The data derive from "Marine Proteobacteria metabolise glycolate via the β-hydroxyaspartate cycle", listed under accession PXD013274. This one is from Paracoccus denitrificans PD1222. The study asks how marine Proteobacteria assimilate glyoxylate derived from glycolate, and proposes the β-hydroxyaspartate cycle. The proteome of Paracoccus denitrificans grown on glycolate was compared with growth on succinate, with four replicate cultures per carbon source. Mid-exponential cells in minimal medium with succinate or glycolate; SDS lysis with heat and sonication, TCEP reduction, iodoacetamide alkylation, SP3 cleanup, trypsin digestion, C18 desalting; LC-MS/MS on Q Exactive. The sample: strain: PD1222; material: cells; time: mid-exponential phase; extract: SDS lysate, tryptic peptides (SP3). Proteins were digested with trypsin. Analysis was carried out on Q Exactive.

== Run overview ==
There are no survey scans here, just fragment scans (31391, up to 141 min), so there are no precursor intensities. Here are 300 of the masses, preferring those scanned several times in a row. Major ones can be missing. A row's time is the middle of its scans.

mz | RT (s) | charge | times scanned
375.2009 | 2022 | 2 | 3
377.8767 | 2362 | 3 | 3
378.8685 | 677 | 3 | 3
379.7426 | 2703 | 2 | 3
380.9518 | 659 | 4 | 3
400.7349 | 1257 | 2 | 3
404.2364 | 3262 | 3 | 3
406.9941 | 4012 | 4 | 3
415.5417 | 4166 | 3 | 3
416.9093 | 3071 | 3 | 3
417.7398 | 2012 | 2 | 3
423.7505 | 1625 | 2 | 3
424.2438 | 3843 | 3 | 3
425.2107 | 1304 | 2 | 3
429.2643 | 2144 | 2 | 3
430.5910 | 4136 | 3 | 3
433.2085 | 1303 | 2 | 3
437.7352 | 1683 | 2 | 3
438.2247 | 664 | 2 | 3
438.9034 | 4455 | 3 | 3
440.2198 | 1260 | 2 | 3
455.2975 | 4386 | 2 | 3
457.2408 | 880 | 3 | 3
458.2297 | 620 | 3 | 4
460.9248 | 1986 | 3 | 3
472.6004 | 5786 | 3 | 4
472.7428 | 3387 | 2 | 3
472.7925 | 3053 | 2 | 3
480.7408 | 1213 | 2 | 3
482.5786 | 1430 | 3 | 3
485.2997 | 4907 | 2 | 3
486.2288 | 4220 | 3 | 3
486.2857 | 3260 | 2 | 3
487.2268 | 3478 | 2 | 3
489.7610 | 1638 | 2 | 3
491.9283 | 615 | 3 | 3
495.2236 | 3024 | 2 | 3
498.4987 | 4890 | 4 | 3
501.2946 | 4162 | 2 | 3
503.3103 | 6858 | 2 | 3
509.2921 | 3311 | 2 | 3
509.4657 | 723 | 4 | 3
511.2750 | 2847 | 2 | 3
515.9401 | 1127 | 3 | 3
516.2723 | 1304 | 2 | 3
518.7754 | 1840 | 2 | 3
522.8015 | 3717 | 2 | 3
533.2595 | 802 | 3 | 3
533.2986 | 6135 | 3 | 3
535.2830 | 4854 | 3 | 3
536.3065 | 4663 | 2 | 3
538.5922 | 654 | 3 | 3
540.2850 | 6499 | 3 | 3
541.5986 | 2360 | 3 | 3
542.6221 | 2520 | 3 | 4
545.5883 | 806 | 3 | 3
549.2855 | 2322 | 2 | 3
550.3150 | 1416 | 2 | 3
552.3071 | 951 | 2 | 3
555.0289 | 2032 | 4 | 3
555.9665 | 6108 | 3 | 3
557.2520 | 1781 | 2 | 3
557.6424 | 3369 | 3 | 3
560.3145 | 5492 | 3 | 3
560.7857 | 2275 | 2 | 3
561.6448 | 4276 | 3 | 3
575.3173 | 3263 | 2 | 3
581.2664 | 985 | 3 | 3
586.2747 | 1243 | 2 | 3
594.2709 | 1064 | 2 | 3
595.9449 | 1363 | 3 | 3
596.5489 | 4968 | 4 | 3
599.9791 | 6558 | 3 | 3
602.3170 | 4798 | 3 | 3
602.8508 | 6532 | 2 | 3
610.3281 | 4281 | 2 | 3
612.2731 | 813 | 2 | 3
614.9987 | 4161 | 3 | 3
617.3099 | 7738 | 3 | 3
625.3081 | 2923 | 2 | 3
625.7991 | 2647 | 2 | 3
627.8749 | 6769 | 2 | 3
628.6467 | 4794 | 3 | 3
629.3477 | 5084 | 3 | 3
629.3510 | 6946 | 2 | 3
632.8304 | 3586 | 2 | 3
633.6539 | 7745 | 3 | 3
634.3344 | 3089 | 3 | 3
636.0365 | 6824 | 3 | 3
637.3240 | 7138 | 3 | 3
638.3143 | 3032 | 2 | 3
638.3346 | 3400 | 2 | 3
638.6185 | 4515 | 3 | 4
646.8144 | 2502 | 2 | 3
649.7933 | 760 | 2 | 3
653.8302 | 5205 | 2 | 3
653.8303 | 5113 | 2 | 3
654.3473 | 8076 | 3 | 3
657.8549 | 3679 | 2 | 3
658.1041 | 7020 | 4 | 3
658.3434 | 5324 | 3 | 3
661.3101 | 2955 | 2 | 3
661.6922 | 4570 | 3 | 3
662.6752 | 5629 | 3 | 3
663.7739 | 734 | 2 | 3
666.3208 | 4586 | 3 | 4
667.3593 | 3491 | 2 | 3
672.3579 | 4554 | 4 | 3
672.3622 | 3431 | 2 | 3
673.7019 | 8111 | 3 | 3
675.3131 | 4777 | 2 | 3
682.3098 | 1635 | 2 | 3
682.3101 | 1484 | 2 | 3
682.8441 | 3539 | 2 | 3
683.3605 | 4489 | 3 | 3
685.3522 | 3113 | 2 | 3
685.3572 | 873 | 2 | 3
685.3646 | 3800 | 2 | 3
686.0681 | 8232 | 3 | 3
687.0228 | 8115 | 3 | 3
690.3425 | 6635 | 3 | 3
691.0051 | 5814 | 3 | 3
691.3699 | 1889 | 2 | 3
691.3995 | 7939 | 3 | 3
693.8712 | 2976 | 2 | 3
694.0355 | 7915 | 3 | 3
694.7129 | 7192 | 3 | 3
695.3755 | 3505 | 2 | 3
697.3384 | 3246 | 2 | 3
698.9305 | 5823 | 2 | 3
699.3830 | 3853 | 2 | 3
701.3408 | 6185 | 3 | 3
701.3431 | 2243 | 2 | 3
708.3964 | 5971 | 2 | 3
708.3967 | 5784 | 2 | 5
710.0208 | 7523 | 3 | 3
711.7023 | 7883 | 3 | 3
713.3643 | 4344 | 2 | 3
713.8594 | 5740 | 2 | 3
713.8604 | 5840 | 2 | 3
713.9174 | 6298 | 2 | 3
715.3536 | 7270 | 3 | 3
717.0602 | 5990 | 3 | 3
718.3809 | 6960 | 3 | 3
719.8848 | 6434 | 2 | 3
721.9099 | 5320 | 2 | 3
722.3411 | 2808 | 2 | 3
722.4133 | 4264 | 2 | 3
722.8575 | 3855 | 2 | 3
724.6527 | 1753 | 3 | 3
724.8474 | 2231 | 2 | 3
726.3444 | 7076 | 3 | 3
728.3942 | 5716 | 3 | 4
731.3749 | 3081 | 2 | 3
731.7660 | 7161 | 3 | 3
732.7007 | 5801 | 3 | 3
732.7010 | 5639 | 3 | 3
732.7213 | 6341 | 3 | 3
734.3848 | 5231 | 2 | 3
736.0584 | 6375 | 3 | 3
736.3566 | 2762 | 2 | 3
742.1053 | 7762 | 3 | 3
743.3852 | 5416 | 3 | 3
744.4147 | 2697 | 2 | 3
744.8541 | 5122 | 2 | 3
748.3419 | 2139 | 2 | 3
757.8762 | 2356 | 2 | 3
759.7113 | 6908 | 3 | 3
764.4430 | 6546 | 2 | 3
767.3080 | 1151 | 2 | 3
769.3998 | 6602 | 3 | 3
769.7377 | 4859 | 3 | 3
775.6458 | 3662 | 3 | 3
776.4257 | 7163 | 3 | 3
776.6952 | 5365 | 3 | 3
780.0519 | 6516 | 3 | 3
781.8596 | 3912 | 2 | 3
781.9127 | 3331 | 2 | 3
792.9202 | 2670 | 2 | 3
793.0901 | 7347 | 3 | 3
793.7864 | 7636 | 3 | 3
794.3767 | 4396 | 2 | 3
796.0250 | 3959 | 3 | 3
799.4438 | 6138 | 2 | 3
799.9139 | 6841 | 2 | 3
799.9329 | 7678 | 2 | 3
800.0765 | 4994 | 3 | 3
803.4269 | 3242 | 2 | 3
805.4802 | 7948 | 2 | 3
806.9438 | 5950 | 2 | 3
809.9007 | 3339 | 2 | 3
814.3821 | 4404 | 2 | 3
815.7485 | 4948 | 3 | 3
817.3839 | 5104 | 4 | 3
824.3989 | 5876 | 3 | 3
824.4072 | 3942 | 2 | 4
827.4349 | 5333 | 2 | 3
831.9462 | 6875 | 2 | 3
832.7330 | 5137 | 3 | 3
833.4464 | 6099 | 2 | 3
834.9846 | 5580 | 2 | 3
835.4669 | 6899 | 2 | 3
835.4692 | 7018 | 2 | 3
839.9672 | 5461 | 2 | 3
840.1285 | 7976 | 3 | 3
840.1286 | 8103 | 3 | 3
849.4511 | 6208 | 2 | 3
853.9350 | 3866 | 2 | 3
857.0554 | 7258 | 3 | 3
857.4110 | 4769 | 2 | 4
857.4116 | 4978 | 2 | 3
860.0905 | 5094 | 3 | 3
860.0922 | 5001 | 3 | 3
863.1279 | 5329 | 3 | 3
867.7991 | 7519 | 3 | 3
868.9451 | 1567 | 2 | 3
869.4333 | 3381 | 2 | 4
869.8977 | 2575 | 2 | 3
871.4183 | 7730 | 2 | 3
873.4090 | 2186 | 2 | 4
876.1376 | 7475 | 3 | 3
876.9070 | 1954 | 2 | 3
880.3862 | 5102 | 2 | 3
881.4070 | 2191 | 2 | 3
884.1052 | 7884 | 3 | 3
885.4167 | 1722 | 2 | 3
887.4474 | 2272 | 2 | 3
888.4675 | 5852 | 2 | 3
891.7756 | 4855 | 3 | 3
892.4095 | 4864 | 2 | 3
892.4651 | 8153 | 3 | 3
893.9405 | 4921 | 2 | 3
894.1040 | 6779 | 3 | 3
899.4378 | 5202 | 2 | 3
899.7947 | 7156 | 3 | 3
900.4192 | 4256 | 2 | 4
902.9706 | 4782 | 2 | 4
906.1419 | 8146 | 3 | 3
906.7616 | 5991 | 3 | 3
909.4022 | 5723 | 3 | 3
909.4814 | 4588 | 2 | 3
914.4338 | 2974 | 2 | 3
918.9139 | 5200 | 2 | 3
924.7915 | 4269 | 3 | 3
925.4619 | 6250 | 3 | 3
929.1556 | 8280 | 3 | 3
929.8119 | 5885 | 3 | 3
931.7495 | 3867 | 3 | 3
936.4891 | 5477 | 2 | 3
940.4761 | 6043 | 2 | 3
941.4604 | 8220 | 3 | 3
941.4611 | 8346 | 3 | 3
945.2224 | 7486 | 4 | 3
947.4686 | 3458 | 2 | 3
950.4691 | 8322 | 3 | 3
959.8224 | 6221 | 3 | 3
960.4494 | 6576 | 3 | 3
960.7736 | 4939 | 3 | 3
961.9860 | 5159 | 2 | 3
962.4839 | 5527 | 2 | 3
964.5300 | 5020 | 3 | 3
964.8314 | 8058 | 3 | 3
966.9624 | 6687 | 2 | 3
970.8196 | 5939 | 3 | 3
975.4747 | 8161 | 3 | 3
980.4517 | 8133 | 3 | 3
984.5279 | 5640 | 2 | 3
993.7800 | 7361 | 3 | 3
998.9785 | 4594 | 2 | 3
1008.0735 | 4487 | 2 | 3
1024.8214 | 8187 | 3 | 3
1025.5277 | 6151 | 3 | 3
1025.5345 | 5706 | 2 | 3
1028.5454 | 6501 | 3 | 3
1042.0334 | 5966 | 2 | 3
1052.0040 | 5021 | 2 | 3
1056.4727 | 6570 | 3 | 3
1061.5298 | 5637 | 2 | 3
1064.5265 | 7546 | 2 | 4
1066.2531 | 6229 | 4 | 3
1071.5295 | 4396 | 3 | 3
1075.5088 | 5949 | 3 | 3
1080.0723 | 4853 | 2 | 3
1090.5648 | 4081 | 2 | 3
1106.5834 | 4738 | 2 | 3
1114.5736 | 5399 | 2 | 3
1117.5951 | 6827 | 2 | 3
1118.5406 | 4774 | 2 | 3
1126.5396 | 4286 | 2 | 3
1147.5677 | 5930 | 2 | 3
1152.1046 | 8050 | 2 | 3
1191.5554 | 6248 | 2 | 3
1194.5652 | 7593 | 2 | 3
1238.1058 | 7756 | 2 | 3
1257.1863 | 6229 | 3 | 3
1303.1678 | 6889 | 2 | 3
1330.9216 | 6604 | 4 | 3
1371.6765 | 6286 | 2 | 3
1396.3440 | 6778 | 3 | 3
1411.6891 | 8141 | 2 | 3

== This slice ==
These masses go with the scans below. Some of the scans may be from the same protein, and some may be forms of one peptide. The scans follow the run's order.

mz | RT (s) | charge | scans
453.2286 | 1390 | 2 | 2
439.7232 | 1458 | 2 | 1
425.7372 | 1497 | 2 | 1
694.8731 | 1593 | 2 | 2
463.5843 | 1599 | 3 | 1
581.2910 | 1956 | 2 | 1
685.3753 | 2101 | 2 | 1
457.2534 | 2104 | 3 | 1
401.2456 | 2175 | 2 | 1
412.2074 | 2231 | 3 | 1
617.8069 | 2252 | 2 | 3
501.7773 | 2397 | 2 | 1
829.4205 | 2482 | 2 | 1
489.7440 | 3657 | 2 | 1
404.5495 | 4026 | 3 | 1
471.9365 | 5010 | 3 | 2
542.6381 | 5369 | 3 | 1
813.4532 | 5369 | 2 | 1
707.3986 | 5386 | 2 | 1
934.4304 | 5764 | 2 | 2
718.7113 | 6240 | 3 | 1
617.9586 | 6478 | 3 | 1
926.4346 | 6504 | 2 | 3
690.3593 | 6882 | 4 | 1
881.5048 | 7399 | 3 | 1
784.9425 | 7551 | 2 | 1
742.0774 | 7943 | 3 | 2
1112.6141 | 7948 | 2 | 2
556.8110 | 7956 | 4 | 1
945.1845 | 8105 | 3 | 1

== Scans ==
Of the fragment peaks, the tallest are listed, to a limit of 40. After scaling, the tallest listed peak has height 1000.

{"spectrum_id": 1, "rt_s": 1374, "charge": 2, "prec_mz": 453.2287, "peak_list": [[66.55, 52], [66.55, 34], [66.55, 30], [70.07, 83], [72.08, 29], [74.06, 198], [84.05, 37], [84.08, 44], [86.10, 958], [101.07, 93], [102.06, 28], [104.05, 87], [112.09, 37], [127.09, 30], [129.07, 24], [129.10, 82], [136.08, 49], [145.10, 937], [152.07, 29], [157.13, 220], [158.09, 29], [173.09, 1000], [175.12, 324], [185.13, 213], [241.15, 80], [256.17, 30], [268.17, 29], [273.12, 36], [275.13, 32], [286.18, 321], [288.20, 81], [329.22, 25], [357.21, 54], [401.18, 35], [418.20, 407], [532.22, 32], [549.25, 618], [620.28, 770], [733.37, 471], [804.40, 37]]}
Peptide call: TALAMGADR (99%)
Protein: Electron transfer flavoprotein subunit beta (etfB, P38975)
Explained peaks: b2 (173.09), Imm-L/I (86.10), a2 (145.10), y6 (620.28), y5 (549.25), y7 (733.37), y4 (418.20), y1 (175.12), b3 (286.18), internal AL-28 (157.13), internal AL (185.13), a1 (74.06), internal GA-28 (101.07), Imm-M (104.05), b4 (357.21), Imm-R-17 (112.09), y8 (804.40), y2-17 (273.12), y4-17 (401.18), y5(2+) (275.13), y5-17 (532.22), internal ALA (256.17), b3-18 (268.17), y1-17 (158.09), a4 (329.22), internal GA (129.07)

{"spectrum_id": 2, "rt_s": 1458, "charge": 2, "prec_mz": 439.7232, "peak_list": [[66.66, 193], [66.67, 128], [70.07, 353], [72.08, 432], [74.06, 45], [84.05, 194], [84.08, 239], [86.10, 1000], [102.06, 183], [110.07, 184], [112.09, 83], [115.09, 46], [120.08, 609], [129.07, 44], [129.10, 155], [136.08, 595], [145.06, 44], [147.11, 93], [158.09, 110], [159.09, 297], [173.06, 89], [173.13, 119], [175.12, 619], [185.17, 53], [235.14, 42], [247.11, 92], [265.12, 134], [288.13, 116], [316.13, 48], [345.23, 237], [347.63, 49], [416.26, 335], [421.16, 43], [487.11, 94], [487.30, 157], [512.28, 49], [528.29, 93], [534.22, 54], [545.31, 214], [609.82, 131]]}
Peptide call: AFDAEGLR (30%)
Protein: Putative phage host specificity protein (Pden_2887, A1B627), if the peptide is right
Explained peaks: Imm-L/I (86.10), y1 (175.12), Imm-F (120.08), y3 (345.23), y5 (545.31), Imm-E-18 (84.05), Imm-E (102.06), y1-17 (158.09), y5-17 (528.29), Imm-R-17 (112.09), b5 (534.22), b3-18 (316.13)

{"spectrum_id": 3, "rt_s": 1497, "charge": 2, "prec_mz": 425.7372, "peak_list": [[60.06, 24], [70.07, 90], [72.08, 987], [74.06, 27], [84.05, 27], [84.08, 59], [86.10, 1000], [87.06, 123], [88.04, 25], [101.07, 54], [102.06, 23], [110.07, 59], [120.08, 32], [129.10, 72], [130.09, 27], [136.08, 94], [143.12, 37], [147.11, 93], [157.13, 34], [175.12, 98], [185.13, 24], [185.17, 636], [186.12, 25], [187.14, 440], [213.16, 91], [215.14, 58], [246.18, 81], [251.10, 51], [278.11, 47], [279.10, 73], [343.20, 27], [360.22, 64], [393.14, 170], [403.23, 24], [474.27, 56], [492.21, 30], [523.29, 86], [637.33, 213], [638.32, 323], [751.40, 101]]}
Peptide call: VIDYNVK (99%)
Protein: a variant or close relative of Electron transfer flavoprotein subunit beta (etfB, P38975)
Explained peaks: Imm-L/I (86.10), Imm-V (72.08), a2 (185.17), y5 (638.32), internal DYN (393.14), Imm-N (87.06), y6 (751.40), Imm-Y (136.08), y1 (147.11), b2 (213.16), y4 (523.29), y2 (246.18), internal DY (279.10), y1-18 (129.10), y3 (360.22), Imm-K-17 (84.08), internal DY-28 (251.10), internal YN (278.11), internal DYNV (492.21), y1-17 (130.09), y3-17 (343.20), Imm-D (88.04)

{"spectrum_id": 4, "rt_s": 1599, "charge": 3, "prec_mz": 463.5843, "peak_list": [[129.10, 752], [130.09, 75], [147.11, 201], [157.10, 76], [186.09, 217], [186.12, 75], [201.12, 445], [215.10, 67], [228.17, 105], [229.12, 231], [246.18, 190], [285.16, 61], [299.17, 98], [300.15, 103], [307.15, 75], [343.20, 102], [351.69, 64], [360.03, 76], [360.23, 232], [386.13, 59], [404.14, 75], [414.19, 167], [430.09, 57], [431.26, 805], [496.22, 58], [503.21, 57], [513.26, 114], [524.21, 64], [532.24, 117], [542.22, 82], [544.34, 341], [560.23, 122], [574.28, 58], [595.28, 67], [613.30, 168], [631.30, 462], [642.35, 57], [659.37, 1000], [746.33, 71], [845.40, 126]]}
Peptide call: VKSDGSGVDLANVK (99%)
Protein: Electron transfer flavoprotein subunit beta (etfB, P38975)
Explained peaks: y6 (659.37), y4 (431.26), y1-18 (129.10), b7 (631.30), internal DL-28 (201.12), y5 (544.34), y3 (360.23), internal DL (229.12), internal AN (186.09), y1 (147.11), y2 (246.18), b7-18 (613.30), b9 (845.40), b2 (228.17), internal DLA (300.15), y3-17 (343.20), internal LAN (299.17), internal GV (157.10), b7-18(2+) (307.15), y1-17 (130.09), internal VD (215.10), internal ANV (285.16), b6 (574.28), y6-17 (642.35)

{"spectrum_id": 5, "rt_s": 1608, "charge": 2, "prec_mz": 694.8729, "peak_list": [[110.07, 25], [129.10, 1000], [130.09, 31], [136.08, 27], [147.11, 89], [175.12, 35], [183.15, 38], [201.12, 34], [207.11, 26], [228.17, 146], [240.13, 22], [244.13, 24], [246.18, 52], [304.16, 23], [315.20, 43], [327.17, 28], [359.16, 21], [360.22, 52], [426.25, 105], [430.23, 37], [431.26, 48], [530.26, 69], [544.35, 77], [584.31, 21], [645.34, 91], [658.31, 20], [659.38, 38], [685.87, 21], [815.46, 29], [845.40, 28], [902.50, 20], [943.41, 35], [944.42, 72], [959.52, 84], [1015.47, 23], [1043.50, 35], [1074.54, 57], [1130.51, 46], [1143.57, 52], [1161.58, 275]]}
The same neutral mass as scan 4, in a different charge state and at about the same time. Shared peaks include that scan's b2, b9, y1, y2, y3, y4, y5 and y6.
Peptide call: VKSDGSGVDLANVK (99%)
Protein: Electron transfer flavoprotein subunit beta (etfB, P38975)
Explained peaks: y1-18 (129.10), y12 (1161.58), b2 (228.17), y13(2+) (645.34), y1 (147.11), y10 (959.52), y5 (544.35), y11 (1074.54), y3 (360.22), b12 (1143.57), y2 (246.18), y4 (431.26), b3 (315.20), y6 (659.38), b4 (430.23), y1-17 (130.09), y8 (815.46), b9 (845.40), internal SGV (244.13), parent-18(2+) (685.87), internal SGVD (359.16), y9 (902.50)

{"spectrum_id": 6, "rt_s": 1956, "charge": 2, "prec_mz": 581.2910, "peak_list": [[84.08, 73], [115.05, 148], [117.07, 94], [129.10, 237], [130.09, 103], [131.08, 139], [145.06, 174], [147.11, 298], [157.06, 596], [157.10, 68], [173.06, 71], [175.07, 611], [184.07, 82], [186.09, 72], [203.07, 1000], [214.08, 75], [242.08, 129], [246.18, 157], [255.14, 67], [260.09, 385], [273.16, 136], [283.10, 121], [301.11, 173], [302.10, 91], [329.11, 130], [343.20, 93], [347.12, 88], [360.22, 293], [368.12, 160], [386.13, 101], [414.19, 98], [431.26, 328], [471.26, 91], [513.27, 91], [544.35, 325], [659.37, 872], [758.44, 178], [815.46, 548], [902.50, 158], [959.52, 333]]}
Against scan 4, this peptide measures about 227.16 Da lighter. Shared peaks include that scan's y1, y2, y3, y4, y5 and y6. Moved by the same mass: that scan's b6 to 347.12 (b4 here).
Peptide call: SDGSGVDLANVK (99%)
Protein: Electron transfer flavoprotein subunit beta (etfB, P38975)
Explained peaks: b2 (203.07), y6 (659.37), a2 (175.07), y8 (815.46), b3 (260.09), y10 (959.52), y4 (431.26), y5 (544.35), y1 (147.11), y3 (360.22), y1-18 (129.10), y7 (758.44), internal GS (145.06), y9 (902.50), y2 (246.18), b4-18 (329.11), b3-18 (242.08), y1-17 (130.09), b5-18 (386.13), internal GS-28 (117.07), y3-17 (343.20), y10-18(2+) (471.26), b4 (347.12), Imm-K-17 (84.08), internal AN (186.09), internal DG (173.06), internal GV (157.10)

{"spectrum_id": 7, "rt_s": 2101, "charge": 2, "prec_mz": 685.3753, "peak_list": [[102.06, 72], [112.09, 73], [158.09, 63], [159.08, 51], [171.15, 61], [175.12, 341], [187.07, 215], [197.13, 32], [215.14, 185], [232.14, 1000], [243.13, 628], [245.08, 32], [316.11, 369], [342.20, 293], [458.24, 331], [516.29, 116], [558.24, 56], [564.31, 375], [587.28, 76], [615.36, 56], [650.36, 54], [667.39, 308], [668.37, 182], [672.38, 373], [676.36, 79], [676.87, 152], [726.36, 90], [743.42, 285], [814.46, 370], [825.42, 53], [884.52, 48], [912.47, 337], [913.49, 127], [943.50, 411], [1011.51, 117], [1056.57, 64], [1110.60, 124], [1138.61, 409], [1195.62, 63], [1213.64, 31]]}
Peptide call: LEVVSVREPEGR (99%)
Protein: Electron transfer flavoprotein subunit beta (etfB, P38975)
Explained peaks: y2 (232.14), b2 (243.13), b10 (1138.61), y10(2+) (564.31), y1 (175.12), y4 (458.24), b3 (342.20), a2 (215.14), parent-17(2+) (676.87), y10-17 (1110.60), y9-17 (1011.51), y6-17 (726.36), y5 (587.28), Imm-R-17 (112.09), Imm-E (102.06), b11 (1195.62), y1-17 (158.09), y7-17 (825.42)
Apparently also in the isolation window: ADEIEAAGVQNVR, charge 2, m/z 686.35; its peaks: b2 (187.07), b3 (316.11), y4 (516.29), b5 (558.24), y5 (615.36), y6 (672.38), y7 (743.42), y8 (814.46), y9 (943.50)

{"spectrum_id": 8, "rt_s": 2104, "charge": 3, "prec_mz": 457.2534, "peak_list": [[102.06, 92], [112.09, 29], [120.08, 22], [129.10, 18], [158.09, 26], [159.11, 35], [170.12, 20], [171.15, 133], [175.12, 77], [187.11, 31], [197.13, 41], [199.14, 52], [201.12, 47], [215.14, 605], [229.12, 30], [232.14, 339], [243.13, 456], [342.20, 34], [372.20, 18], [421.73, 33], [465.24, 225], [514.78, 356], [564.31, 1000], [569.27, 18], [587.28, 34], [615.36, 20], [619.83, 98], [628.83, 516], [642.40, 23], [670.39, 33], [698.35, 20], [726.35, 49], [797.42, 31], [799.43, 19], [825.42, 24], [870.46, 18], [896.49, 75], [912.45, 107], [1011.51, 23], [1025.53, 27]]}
Same neutral mass as scan 7, in a different charge state and at about the same time. The peaks in common include scan 7's b2, b3, y1, y2, y5 and y10(2+).
Peptide call: LEVVSVREPEGR (99%)
Protein: Electron transfer flavoprotein subunit beta (etfB, P38975)
Explained peaks: y10(2+) (564.31), a2 (215.14), y11(2+) (628.83), b2 (243.13), y9(2+) (514.78), y2 (232.14), y8(2+) (465.24), internal VV-28 (171.15), y8-17 (912.45), y11-18(2+) (619.83), Imm-E (102.06), y1 (175.12), internal VV (199.14), y6-17 (726.35), internal EV-28 (201.12), internal VS-28 (159.11), b3 (342.20), y5 (587.28), y7(2+) (421.73), internal VS (187.11), internal EV (229.12), Imm-R-17 (112.09), y1-17 (158.09), y7-17 (825.42), y6(2+) (372.20), y5-18 (569.27)

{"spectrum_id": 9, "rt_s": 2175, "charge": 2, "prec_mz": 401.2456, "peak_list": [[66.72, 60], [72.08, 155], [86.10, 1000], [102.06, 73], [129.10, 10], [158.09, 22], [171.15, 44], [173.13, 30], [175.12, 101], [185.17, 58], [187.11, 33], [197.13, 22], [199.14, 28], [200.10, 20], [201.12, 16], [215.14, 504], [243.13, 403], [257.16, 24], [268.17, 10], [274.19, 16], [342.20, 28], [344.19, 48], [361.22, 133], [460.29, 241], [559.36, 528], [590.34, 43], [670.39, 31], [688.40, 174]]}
Against scan 7, this peptide measures about 568.26 Da lighter. Recurring here: that scan's b2, b3 and y1.
Peptide call: LEVVSVR (99%)
Protein: Electron transfer flavoprotein subunit beta (etfB, P38975)
Explained peaks: Imm-L/I (86.10), y5 (559.36), a2 (215.14), b2 (243.13), y4 (460.29), y6 (688.40), Imm-V (72.08), y3 (361.22), y1 (175.12), Imm-E (102.06), y3-17 (344.19), internal VV-28 (171.15), internal VS (187.11), y6-18 (670.39), internal VV (199.14), b3 (342.20), y2-17 (257.16), y1-17 (158.09), y2 (274.19)

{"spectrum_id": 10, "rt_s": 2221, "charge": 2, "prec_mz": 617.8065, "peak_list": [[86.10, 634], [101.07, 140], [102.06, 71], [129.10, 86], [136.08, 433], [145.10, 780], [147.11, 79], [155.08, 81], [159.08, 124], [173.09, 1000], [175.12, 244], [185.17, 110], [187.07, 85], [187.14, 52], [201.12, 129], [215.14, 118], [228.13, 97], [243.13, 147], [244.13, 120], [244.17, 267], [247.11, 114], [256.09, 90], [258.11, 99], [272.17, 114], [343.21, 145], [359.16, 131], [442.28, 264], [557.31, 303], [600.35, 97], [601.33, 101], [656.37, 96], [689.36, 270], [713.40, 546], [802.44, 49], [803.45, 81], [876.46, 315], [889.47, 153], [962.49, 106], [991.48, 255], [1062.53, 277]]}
Peptide call: TAADYGVDVAPR (99%)
Protein: Electron transfer flavoprotein subunit beta (etfB, P38975)
Explained peaks: b2 (173.09), a2 (145.10), y7 (713.40), Imm-Y (136.08), y8 (876.46), y5 (557.31), y10 (1062.53), y4 (442.28), y9 (991.48), y1 (175.12), y3 (343.21), b4 (359.16), internal AD-28 (159.08), b3 (244.13), y2 (272.17), internal AAD (258.11), y6 (656.37), internal AD (187.07), b2-18 (155.08)

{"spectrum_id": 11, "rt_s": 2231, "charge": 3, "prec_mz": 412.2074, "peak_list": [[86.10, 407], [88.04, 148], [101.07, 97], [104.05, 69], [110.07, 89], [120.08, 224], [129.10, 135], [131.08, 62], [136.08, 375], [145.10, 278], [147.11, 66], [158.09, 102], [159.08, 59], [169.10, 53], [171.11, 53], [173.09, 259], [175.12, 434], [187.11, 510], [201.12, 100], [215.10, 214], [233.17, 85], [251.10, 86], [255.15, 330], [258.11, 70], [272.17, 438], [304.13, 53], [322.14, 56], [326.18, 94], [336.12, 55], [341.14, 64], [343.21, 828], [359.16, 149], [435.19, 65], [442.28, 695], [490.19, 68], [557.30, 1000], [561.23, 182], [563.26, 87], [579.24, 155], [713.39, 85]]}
Same neutral mass as scan 10, in a different charge state and at about the same time. The peaks in common include that scan's b2, b4, y1, y2, y3, y4, y5 and y7.
Peptide call: TAADYGVDVAPR (99%)
Protein: Electron transfer flavoprotein subunit beta (etfB, P38975)
Explained peaks: y5 (557.30), y3 (343.21), y4 (442.28), internal VD-28 (187.11), y2 (272.17), y1 (175.12), Imm-Y (136.08), y2-17 (255.15), a2 (145.10), b2 (173.09), internal VD (215.10), b6-18 (561.23), b6 (579.24), b4 (359.16), Imm-D (88.04), y1-17 (158.09), y3-17 (326.18), y7 (713.39), internal AAD (258.11), internal DYGV (435.19), b4-18 (341.14), internal DYG (336.12), internal AP (169.10), internal VA (171.11)

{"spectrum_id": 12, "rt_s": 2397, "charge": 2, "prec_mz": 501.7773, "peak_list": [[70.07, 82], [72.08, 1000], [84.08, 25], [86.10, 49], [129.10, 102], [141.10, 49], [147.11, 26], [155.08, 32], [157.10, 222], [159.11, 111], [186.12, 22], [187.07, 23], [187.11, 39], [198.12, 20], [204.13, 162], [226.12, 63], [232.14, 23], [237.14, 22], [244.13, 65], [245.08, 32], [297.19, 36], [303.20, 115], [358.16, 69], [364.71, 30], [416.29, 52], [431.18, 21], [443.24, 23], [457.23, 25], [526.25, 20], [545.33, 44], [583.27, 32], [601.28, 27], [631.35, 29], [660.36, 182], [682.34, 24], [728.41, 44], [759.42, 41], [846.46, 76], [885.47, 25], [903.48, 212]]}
Peptide call: VGSVDELVGK (99%)
Protein: Electron transfer flavoprotein subunit beta (etfB, P38975)
Explained peaks: Imm-V (72.08), b2 (157.10), y9 (903.48), y6 (660.36), y2 (204.13), y3 (303.20), a2 (129.10), y8 (846.46), internal DEL (358.16), b3 (244.13), b3-18 (226.12), y4 (416.29), Imm-L/I (86.10), y5 (545.33), y7 (759.42), y2-17 (187.11), internal DE (245.08), y1 (147.11), Imm-K-17 (84.08), y9-18 (885.47), internal VDEL (457.23), b7-18 (682.34), y9-18(2+) (443.24), y2-18 (186.12), internal SVDE (431.18)

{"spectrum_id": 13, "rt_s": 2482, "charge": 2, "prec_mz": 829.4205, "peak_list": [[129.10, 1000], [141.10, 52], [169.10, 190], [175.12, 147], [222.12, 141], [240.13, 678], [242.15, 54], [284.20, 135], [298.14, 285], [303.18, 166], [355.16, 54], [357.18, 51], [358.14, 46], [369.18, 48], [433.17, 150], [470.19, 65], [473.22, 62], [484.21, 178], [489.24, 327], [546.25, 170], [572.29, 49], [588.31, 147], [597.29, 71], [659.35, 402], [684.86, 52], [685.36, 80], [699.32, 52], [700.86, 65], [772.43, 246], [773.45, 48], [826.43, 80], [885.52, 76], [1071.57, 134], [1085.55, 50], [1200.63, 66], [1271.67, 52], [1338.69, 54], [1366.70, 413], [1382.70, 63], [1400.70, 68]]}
Peptide call: [Gln->pyro-Glu]-QAAETLRTALAMGADR (40%)
Protein: Electron transfer flavoprotein subunit beta (etfB, P38975), if the peptide is right
Explained peaks: b5 (484.21), y1 (175.12), b14(2+) 13C (685.36), b6 (597.29), b14(2+) (684.86)

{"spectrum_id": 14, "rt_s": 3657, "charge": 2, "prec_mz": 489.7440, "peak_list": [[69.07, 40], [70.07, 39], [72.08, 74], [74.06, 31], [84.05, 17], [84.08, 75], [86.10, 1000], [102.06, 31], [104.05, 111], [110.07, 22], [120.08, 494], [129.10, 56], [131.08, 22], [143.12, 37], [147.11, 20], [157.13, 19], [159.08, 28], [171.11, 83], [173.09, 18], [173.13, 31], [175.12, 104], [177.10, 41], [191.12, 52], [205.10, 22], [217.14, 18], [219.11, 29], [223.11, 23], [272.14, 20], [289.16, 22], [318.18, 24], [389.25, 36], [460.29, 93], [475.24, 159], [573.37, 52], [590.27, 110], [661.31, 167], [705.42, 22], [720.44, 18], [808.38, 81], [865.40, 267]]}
Peptide call: IGFADWNR (99%)
Protein: HAD-superfamily hydrolase, subfamily IA, variant 3 (Pden_0043, A1AY16)
Explained peaks: Imm-L/I (86.10), Imm-F (120.08), y7 (865.40), y5 (661.31), y3 (475.24), y4 (590.27), y1 (175.12), b2 (171.11), y6 (808.38), internal FA-28 (191.12), internal GF-28 (177.10), a2 (143.12), internal FA (219.11), b3 (318.18), y2 (289.16), internal GF (205.10), y2-17 (272.14)

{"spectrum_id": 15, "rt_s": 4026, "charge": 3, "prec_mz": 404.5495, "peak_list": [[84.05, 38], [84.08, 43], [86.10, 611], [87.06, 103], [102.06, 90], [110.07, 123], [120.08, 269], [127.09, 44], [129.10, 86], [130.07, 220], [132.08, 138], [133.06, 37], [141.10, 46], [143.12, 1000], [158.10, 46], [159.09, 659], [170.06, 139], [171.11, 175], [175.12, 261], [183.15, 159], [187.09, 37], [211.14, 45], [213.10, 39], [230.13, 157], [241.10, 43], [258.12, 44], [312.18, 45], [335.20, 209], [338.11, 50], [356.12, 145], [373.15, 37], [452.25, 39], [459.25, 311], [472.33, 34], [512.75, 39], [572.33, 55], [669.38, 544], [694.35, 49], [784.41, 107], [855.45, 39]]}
Peptide call: AVWADPIFHR (99%)
Protein: Binding-protein-dependent transport systems inner membrane component (Pden_4068, A1B9E0)
Explained peaks: a2 (143.12), Imm-W (159.09), Imm-L/I (86.10), y5 (669.38), y3 (459.25), Imm-F (120.08), y1 (175.12), y5(2+) (335.20), b2 (171.11), internal PI-28 (183.15), y3(2+) (230.13), Imm-H (110.07), y6 (784.41), y4 (572.33), internal PI (211.14), y2 (312.18), internal WA (258.12), y7 (855.45), y8-17(2+) (512.75), internal WAD (373.15)

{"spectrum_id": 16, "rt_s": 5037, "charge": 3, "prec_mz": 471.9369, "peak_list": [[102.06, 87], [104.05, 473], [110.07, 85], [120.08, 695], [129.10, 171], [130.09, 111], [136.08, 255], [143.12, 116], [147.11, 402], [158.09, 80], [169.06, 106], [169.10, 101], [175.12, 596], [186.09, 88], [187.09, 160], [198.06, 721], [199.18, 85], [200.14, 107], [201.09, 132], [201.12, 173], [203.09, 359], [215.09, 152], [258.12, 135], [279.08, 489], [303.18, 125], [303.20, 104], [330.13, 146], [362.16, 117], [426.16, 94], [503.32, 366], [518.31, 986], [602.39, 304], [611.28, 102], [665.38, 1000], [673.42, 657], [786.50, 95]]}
Peptide call: GQAEEIIAVSIGVK (99%)
Protein: Electron transfer flavoprotein subunit beta (etfB, P38975)
Explained peaks: y7 (673.42), y1 (147.11), y5 (503.32), y6 (602.39), y1-18 (129.10), internal AEE (330.13), y1-17 (130.09), b2-17 (169.06), y3 (303.20), b6-17 (611.28), y8 (786.50), b2 (186.09), Imm-E (102.06), a2 (158.09)

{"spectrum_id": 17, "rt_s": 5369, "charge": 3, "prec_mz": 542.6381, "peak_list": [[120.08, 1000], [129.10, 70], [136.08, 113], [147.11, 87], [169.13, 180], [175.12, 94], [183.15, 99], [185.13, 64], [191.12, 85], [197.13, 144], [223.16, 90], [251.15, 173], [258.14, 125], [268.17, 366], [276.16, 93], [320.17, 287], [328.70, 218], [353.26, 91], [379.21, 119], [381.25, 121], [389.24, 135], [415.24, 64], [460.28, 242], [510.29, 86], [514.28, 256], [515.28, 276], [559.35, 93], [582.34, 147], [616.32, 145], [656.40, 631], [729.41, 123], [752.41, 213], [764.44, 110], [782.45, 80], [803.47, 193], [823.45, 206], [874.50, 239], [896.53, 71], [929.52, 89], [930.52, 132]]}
Peptide call: HLAGYPLAFPVAIEK (99%)
Protein: HAD-superfamily hydrolase, subfamily IA, variant 3 (Pden_0043, A1AY16)
Explained peaks: Imm-F (120.08), y6 (656.40), internal PVA (268.17), b6(2+) (320.17), y4 (460.28), y8 (874.50), y6(2+) (328.70), b7 (752.41), b8 (823.45), y7 (803.47), internal PV-28 (169.13), b2 (251.15), internal PV (197.13), y3 (389.24), y2-18 (258.14), internal PVAI (381.25), b4 (379.21), Imm-Y (136.08), y2 (276.16), y5 (559.35), a2 (223.16), y1 (147.11), internal PVAIE (510.29), y1-18 (129.10), internal AFPV (415.24), internal LA (185.13)

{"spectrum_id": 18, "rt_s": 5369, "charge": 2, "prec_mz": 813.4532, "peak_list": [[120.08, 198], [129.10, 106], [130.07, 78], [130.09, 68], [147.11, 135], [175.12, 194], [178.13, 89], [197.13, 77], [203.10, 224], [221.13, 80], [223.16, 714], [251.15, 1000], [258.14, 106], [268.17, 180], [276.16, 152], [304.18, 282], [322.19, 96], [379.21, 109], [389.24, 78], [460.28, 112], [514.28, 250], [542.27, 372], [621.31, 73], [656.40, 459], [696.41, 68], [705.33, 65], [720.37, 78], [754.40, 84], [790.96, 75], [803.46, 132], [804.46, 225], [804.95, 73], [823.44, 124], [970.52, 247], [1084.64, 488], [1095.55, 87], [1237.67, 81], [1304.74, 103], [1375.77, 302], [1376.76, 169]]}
The same neutral mass as scan 17, in a different charge state and at about the same time. The peaks in common include scan 17's b4, b8, y1, y2, y3, y4, y6 and y7.
Peptide call: HLAGYPLAFPVAIEK (99%)
Protein: HAD-superfamily hydrolase, subfamily IA, variant 3 (Pden_0043, A1AY16)
Explained peaks: b2 (251.15), a2 (223.16), y10 (1084.64), y6 (656.40), b5 (542.27), y13 (1375.77), b3-18 (304.18), a5 (514.28), b9 (970.52), parent-18(2+) (804.46), Imm-F (120.08), internal PVA (268.17), y2 (276.16), y1 (147.11), y7 (803.46), b8 (823.44), y4 (460.28), b4 (379.21), y2-18 (258.14), y1-18 (129.10), y12 (1304.74), b3 (322.19), b12 (1237.67), y3 (389.24), internal PV (197.13), b6-18 (621.31), parent-17(2+) (804.95), y1-17 (130.09)

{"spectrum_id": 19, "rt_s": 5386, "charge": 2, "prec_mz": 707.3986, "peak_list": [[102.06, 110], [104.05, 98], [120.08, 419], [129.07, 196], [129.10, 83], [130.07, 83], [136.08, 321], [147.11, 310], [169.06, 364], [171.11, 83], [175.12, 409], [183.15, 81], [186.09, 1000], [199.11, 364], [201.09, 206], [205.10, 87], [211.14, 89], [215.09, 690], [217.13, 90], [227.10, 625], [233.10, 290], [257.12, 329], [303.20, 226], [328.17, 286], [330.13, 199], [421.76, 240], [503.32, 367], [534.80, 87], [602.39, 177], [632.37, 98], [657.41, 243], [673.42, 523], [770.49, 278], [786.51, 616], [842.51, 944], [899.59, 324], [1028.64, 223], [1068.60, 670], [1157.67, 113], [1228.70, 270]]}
The same neutral mass as scan 16, in a different charge state, but 6 min later. Shared peaks include scan 16's b2, y1, y3, y5, y6, y7 and y8.
Peptide call: GQAEEIIAVSIGVK (99%)
Protein: Electron transfer flavoprotein subunit beta (etfB, P38975)
Explained peaks: b2 (186.09), y8 (786.51), y7 (673.42), y5 (503.32), b2-17 (169.06), b3 (257.12), y9 (899.59), y1 (147.11), y12 (1228.70), y3 (303.20), y10 (1028.64), internal AEE (330.13), y6 (602.39), y11 (1157.67), Imm-E (102.06), y1-18 (129.10)

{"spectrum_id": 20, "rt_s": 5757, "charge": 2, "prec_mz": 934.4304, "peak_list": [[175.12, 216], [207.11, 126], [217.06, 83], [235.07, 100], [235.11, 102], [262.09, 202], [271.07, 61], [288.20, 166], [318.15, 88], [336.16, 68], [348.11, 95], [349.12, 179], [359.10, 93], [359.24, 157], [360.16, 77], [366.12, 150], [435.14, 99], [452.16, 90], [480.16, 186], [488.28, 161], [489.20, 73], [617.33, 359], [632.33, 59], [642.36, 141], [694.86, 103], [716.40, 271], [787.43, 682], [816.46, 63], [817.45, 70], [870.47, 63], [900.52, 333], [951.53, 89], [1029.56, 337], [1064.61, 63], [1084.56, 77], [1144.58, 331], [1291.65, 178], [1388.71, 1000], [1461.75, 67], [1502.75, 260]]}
Peptide call: M[Oxidation]SMNPFDEIAVEEAIR (98%)
Protein: Electron transfer flavoprotein subunit beta (etfB, P38975)
Explained peaks: y12 (1388.71), y7 (787.43), y5 (617.33), y9 (1029.56), y8 (900.52), y10 (1144.58), y6 (716.40), y13 (1502.75), y1 (175.12), b4 (480.16), y11 (1291.65), y2 (288.20), y4 (488.28), y3 (359.24), b3 (366.12), y12(2+) (694.86), b2 (235.07), b3-18 (348.11), a4 (452.16), b2-18 (217.06), internal PFD (360.16), internal PFDE (489.20)
Apparently also in the isolation window: IHTSAATVAVLPEAEEVDVDIPAADIR, charge 3, m/z 934.82; its peaks: y6 (642.36), y8 (870.47), b10 (951.53), b11 (1064.61), y10 (1084.56)

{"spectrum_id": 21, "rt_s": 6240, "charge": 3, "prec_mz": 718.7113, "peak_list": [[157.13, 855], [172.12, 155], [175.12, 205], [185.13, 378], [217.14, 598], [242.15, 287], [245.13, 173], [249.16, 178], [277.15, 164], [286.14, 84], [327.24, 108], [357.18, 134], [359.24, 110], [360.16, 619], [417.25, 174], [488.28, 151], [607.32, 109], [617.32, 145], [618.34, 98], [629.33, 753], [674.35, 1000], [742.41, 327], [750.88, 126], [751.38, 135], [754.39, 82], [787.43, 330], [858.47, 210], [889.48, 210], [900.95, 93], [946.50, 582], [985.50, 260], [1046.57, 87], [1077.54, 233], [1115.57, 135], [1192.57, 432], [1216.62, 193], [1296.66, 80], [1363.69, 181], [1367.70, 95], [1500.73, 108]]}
Peptide call: ALGIDAIHFTGAEALGEELAR (99%)
Protein: HAD-superfamily hydrolase, subfamily IA, variant 3 (Pden_0043, A1AY16)
Explained peaks: y6 (674.35), a2 (157.13), b2 (185.13), y7 (787.43), b3 (242.15), y19(2+) (985.50), y8 (858.47), y1 (175.12), y12 (1216.62), y13 (1363.69), y4 (488.28), y14(2+) 13C (751.38), y11 (1115.57), internal GIDA (357.18), y14(2+) (750.88), y3 (359.24), y14 (1500.73), b14 (1367.70), internal GID (286.14), b13 (1296.66)

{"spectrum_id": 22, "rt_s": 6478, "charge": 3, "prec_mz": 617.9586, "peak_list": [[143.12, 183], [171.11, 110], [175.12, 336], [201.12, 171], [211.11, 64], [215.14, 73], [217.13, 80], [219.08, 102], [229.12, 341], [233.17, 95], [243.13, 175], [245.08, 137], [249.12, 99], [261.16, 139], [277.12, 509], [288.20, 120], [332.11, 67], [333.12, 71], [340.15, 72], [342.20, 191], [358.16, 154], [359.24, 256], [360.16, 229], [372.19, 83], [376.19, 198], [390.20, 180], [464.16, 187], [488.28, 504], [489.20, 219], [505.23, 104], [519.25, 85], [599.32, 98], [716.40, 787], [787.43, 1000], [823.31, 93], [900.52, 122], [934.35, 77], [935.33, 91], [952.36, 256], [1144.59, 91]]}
Relative to scan 20, this peptide measures about 15.99 Da lighter. The peaks in common include scan 20's y1, y2, y3, y4, y6, y7, y8 and y10. Moved by the same mass: scan 20's b2 to 219.08, b4 to 464.16.
Peptide call: MSMNPFDEIAVEEAIR (99%)
Protein: Electron transfer flavoprotein subunit beta (etfB, P38975)
Explained peaks: y7 (787.43), y6 (716.40), y4 (488.28), internal VE (229.12), y1 (175.12), y3 (359.24), b8 (952.36), internal PFD (360.16), internal PFDE (489.20), b4 (464.16), internal AV-28 (143.12), internal EI (243.13), internal VE-28 (201.12), internal DEI (358.16), internal DE (245.08), y8 (900.52), y2 (288.20), internal AV (171.11), internal FDEI (505.23), b2 (219.08), y5-18 (599.32), b7 (823.31), b8-17 (935.33), y10 (1144.59), b8-18 (934.35), internal EI-28 (215.14), internal DEI-18 (340.15), internal SMN (333.12), b3-18 (332.11), internal VE-18 (211.11)

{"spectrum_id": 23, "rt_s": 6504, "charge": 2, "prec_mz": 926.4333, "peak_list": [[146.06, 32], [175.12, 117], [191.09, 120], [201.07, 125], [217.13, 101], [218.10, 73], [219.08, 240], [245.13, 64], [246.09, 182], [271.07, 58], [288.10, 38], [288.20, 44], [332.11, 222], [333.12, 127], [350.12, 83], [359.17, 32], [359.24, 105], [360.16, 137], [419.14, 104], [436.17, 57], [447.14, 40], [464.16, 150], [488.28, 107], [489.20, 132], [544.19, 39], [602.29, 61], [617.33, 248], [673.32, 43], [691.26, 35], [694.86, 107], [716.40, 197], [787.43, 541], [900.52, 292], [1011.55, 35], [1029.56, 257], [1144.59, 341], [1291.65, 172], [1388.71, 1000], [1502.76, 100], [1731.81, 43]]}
Same neutral mass as scan 22, at another charge and at about the same time. Shared peaks include that scan's y1, y2, y3, y4, y6, y7, y8 and y10.
Peptide call: MSMNPFDEIAVEEAIR (99%)
Protein: Electron transfer flavoprotein subunit beta (etfB, P38975)
Explained peaks: y12 (1388.71), y7 (787.43), y10 (1144.59), y8 (900.52), y9 (1029.56), y5 (617.33), b2 (219.08), b3-18 (332.11), y6 (716.40), internal MN (246.09), y11 (1291.65), b4 (464.16), internal PFD (360.16), internal PFDE (489.20), internal SMN (333.12), b2-18 (201.07), a2 (191.09), y1 (175.12), y12(2+) (694.86), y4 (488.28), y3 (359.24), internal PF-28 (217.13), y13 (1502.76), b3 (350.12), internal MN-28 (218.10), internal PF (245.13), internal PFDEI (602.29), a4 (436.17), y2 (288.20), internal PFDEIA (673.32), b4-17 (447.14), b5-17 (544.19), y9-18 (1011.55), b6-17 (691.26), internal NPF (359.17)

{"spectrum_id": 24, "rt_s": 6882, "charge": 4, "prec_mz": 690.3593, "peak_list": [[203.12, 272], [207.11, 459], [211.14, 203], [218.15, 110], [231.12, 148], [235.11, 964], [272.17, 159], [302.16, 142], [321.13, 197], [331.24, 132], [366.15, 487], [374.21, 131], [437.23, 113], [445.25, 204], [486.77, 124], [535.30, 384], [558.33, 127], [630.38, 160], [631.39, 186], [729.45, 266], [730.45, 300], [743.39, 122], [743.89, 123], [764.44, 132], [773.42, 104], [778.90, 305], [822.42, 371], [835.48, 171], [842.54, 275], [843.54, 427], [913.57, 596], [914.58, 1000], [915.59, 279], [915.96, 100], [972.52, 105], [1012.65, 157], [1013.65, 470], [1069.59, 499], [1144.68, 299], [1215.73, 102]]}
Peptide call: GVPLYALTNWSAETWPHALELHPR (90%)
Protein: HAD-superfamily hydrolase, subfamily IA, variant 3 (Pden_0043, A1AY16)
Explained peaks: y9 (1069.59), y9(2+) (535.30), y14(2+) (822.42), y13(2+) (778.90), internal PLYA (445.25), y7 (835.48), y2 (272.17), y6 (764.44), y6-17(2+) (374.21), internal PLYAL (558.33), y8(2+) (486.77), y12(2+) 13C (743.89), y12(2+) (743.39)
Apparently also in the isolation window: YAMVALVDLAIAK, charge 2, m/z 689.40; its peaks: y2 (218.15), b2 (235.11), y3 (331.24), b3 (366.15), y6 (630.38), y7 (729.45), y8 (842.54), y9 (913.57), y10 (1012.65)

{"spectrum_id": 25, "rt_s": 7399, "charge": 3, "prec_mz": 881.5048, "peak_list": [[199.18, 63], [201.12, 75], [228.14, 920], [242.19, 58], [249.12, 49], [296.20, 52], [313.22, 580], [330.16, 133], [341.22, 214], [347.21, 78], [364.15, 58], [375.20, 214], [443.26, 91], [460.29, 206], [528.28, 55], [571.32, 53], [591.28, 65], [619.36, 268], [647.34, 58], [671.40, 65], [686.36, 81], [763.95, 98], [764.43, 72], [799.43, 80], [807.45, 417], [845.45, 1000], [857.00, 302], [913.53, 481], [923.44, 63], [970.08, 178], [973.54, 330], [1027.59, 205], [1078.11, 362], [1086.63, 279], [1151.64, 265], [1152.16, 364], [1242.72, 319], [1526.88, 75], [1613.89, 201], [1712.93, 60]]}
Peptide call: LGGLFTDILVSGQVGVLKPEPAIYR (99%)
Protein: HAD-superfamily hydrolase, subfamily IA, variant 3 (Pden_0043, A1AY16)
Explained peaks: y7 (845.45), b3 (228.14), a4 (313.22), y17(2+) (913.53), y15(2+) (807.45), y20(2+) (1078.11), y8 (973.54), y11 (1242.72), y16(2+) (857.00), y9 (1086.63), y5 (619.36), y21(2+) (1151.64), b4 (341.22), internal GGLF (375.20), y19(2+) (1027.59), y15 (1613.89), y18(2+) (970.08), internal TDI (330.16), y14(2+) (763.95), b7-18 (686.36), b8-18 (799.43), y14 (1526.88), y12(2+) (671.40), internal LK (242.19), internal FTD (364.15), b6-18 (571.32), internal FT (249.12)

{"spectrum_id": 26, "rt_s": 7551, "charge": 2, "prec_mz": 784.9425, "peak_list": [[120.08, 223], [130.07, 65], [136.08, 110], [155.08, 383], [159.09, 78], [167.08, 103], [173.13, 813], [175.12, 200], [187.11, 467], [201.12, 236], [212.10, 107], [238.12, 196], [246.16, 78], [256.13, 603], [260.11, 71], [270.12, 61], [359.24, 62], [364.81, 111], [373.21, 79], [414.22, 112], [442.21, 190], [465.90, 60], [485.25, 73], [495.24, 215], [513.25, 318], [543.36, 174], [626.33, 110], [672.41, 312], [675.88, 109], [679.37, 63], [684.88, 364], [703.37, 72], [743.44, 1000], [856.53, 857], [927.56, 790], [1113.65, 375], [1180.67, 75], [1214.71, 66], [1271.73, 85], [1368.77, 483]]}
Peptide call: TVPGTWAIAEALLAR (99%)
Protein: HAD-superfamily hydrolase, subfamily IA, variant 3 (Pden_0043, A1AY16)
Explained peaks: y7 (743.44), y8 (856.53), a2 (173.13), y9 (927.56), internal PGT (256.13), y13 (1368.77), internal PG (155.08), y10 (1113.65), y13(2+) (684.88), internal PGTWA (513.25), y6 (672.41), b2 (201.12), y1 (175.12), internal PGT-18 (238.12), internal PGTW (442.21), y5 (543.36), internal PGTWAI (626.33), y13-18(2+) (675.88), y12 (1271.73), y2 (246.16), Imm-W (159.09), y11 (1214.71), y3 (359.24)

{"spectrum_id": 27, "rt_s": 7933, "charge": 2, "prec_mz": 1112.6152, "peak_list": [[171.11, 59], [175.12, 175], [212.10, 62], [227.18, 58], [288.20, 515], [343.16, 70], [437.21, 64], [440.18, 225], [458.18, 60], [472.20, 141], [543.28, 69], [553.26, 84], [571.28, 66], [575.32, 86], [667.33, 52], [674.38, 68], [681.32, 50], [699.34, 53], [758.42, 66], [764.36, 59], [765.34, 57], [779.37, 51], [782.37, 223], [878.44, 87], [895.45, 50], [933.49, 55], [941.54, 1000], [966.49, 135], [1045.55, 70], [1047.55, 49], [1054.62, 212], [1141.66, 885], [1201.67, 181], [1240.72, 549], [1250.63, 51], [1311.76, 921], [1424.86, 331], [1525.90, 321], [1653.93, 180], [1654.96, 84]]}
Peptide call: EVDGGLQTIAVSLPAVVTADLR (99%)
Protein: Electron transfer flavoprotein subunit beta (etfB, P38975)
Explained peaks: y9 (941.54), y13 (1311.76), y11 (1141.66), y12 (1240.72), y2 (288.20), y14 (1424.86), y15 (1525.90), b5-18 (440.18), b8-18 (782.37), y10 (1054.62), y16 (1653.93), y1 (175.12), b10-18 (966.49), y5 (575.32), b6-18 (553.26), internal DGGL (343.16), a6 (543.28), y6 (674.38), b6 (571.28), b5 (458.18), internal GL (171.11), b7 (699.34), b9-18 (895.45), b7-18 (681.32)

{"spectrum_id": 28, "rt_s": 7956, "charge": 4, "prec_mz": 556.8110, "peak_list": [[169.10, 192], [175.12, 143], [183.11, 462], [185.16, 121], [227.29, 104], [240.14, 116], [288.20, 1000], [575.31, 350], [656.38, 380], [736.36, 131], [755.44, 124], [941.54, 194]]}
The same neutral mass as scan 27, at another charge and at about the same time. Recurring here: that scan's y1, y2, y5 and y9.
Peptide call: EVDGGLQTIAVSLPAVVTADLR (60%)
Protein: Electron transfer flavoprotein subunit beta (etfB, P38975), if the peptide is right
Explained peaks: y2 (288.20), y13(2+) (656.38), y5 (575.31), y9 (941.54), internal PA (169.10), y1 (175.12), y7-18 (755.44)

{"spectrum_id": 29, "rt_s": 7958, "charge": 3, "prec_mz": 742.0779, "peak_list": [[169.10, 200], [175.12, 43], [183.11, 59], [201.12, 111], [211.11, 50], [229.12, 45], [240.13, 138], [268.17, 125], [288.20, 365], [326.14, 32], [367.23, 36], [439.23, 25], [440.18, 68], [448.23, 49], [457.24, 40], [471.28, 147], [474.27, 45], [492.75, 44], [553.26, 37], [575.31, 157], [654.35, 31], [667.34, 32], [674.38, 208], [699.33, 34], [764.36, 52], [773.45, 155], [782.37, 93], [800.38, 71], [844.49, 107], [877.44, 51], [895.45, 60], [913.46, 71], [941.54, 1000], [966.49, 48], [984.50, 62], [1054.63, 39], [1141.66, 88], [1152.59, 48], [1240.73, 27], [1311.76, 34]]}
The same neutral mass as scan 27, at another charge and at about the same time. The peaks in common include scan 27's y2, y5, y6, y9, y10, y11, y12 and y13.
Peptide call: EVDGGLQTIAVSLPAVVTADLR (99%)
Protein: Electron transfer flavoprotein subunit beta (etfB, P38975)
Explained peaks: y9 (941.54), y2 (288.20), y6 (674.38), internal PA (169.10), y5 (575.31), y7 (773.45), y9(2+) (471.28), internal PAV (268.17), a2 (201.12), y8 (844.49), b8-18 (782.37), y11 (1141.66), b8 (800.38), b9 (913.46), b5-18 (440.18), b10 (984.50), b9-18 (895.45), b2-18 (211.11), b12-18 (1152.59), b10-18 (966.49), b2 (229.12), y4 (474.27), y1 (175.12), y4-17 (457.24), y10 (1054.63), b6-18 (553.26), internal PAVV (367.23), y13 (1311.76), b7 (699.33), b3-18 (326.14), y12 (1240.73)

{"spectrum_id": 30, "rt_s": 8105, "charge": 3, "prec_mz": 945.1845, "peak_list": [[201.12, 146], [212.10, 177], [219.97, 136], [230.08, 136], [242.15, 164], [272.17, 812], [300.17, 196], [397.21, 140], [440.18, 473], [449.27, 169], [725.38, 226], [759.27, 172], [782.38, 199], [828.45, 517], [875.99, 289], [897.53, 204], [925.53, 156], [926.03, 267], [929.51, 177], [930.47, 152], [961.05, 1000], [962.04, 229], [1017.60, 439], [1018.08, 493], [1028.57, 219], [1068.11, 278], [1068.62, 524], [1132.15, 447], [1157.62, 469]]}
Peptide call: EVDGGLQTIAVSLPAVVTADLRLNEPR (90%)
Protein: Electron transfer flavoprotein subunit beta (etfB, P38975)
Explained peaks: y18(2+) (961.05), y2 (272.17), y20(2+) 13C (1068.62), b5-18 (440.18), y21(2+) (1132.15), y19(2+) (1017.60), y16(2+) (875.99), y20(2+) (1068.11), y17(2+) 13C (926.03), y7 (897.53), b8-18 (782.38), y7(2+) (449.27), internal LQ (242.15), y17(2+) (925.53), a2 (201.12), internal DGG (230.08)

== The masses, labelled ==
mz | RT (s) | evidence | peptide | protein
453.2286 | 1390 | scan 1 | TALAMGADR | etfB
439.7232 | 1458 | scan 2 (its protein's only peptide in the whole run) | AFDAEGLR (only a guess) | Putative phage host specificity protein (A1B627), if the peptide is right (rests on one peptide)
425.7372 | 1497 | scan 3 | VIDYNVK | a variant or close relative of etfB
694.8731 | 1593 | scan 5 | VKSDGSGVDLANVK | etfB
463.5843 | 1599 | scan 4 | VKSDGSGVDLANVK | etfB
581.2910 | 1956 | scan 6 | SDGSGVDLANVK | etfB
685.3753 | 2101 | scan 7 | LEVVSVREPEGR | etfB
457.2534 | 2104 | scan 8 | LEVVSVREPEGR | etfB
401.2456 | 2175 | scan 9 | LEVVSVR | etfB
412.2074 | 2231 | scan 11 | TAADYGVDVAPR | etfB
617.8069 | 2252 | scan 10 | TAADYGVDVAPR | etfB
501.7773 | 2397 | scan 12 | VGSVDELVGK | etfB
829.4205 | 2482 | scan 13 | [Gln->pyro-Glu]-QAAETLRTALAMGADR (only a guess) | etfB, if the peptide is right
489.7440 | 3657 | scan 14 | IGFADWNR | HAD-superfamily hydrolase, subfamily IA, variant 3 (A1AY16)
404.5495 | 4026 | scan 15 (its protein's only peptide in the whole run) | AVWADPIFHR | Binding-protein-dependent transport systems inner membrane component (A1B9E0) (rests on one peptide)
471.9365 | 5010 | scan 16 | GQAEEIIAVSIGVK | etfB
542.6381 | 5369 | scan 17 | HLAGYPLAFPVAIEK | HAD-superfamily hydrolase, subfamily IA, variant 3 (A1AY16)
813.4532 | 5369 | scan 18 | HLAGYPLAFPVAIEK | HAD-superfamily hydrolase, subfamily IA, variant 3 (A1AY16)
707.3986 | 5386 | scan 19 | GQAEEIIAVSIGVK | etfB
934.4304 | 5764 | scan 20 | M[Oxidation]SMNPFDEIAVEEAIR | etfB
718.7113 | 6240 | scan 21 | ALGIDAIHFTGAEALGEELAR | HAD-superfamily hydrolase, subfamily IA, variant 3 (A1AY16)
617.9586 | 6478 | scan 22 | MSMNPFDEIAVEEAIR | etfB
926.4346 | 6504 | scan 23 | MSMNPFDEIAVEEAIR | etfB
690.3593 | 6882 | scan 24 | GVPLYALTNWSAETWPHALELHPR | HAD-superfamily hydrolase, subfamily IA, variant 3 (A1AY16)
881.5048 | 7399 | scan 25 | LGGLFTDILVSGQVGVLKPEPAIYR | HAD-superfamily hydrolase, subfamily IA, variant 3 (A1AY16)
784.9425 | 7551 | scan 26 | TVPGTWAIAEALLAR | HAD-superfamily hydrolase, subfamily IA, variant 3 (A1AY16)
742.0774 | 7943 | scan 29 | EVDGGLQTIAVSLPAVVTADLR | etfB
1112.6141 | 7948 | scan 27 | EVDGGLQTIAVSLPAVVTADLR | etfB
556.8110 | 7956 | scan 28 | EVDGGLQTIAVSLPAVVTADLR (uncertain) | etfB, if the peptide is right
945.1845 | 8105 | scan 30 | EVDGGLQTIAVSLPAVVTADLRLNEPR | etfB

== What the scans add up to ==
- Scans 1, 3, 4, 5, 6, 7, 8, 9, 10, 11, 12, 16, 19, 20, 22, 23, 27, 29 and 30: 12 peptides of Electron transfer flavoprotein subunit beta (etfB, P38975) or of its close relatives. Scans 13 and 28 may belong here too.
- Scans 14, 17, 18, 21, 24, 25 and 26: 6 peptides of HAD-superfamily hydrolase, subfamily IA, variant 3 (Pden_0043, A1AY16). These scans cover residues 38-45, 70-148 and 176-196 of its 200 residues.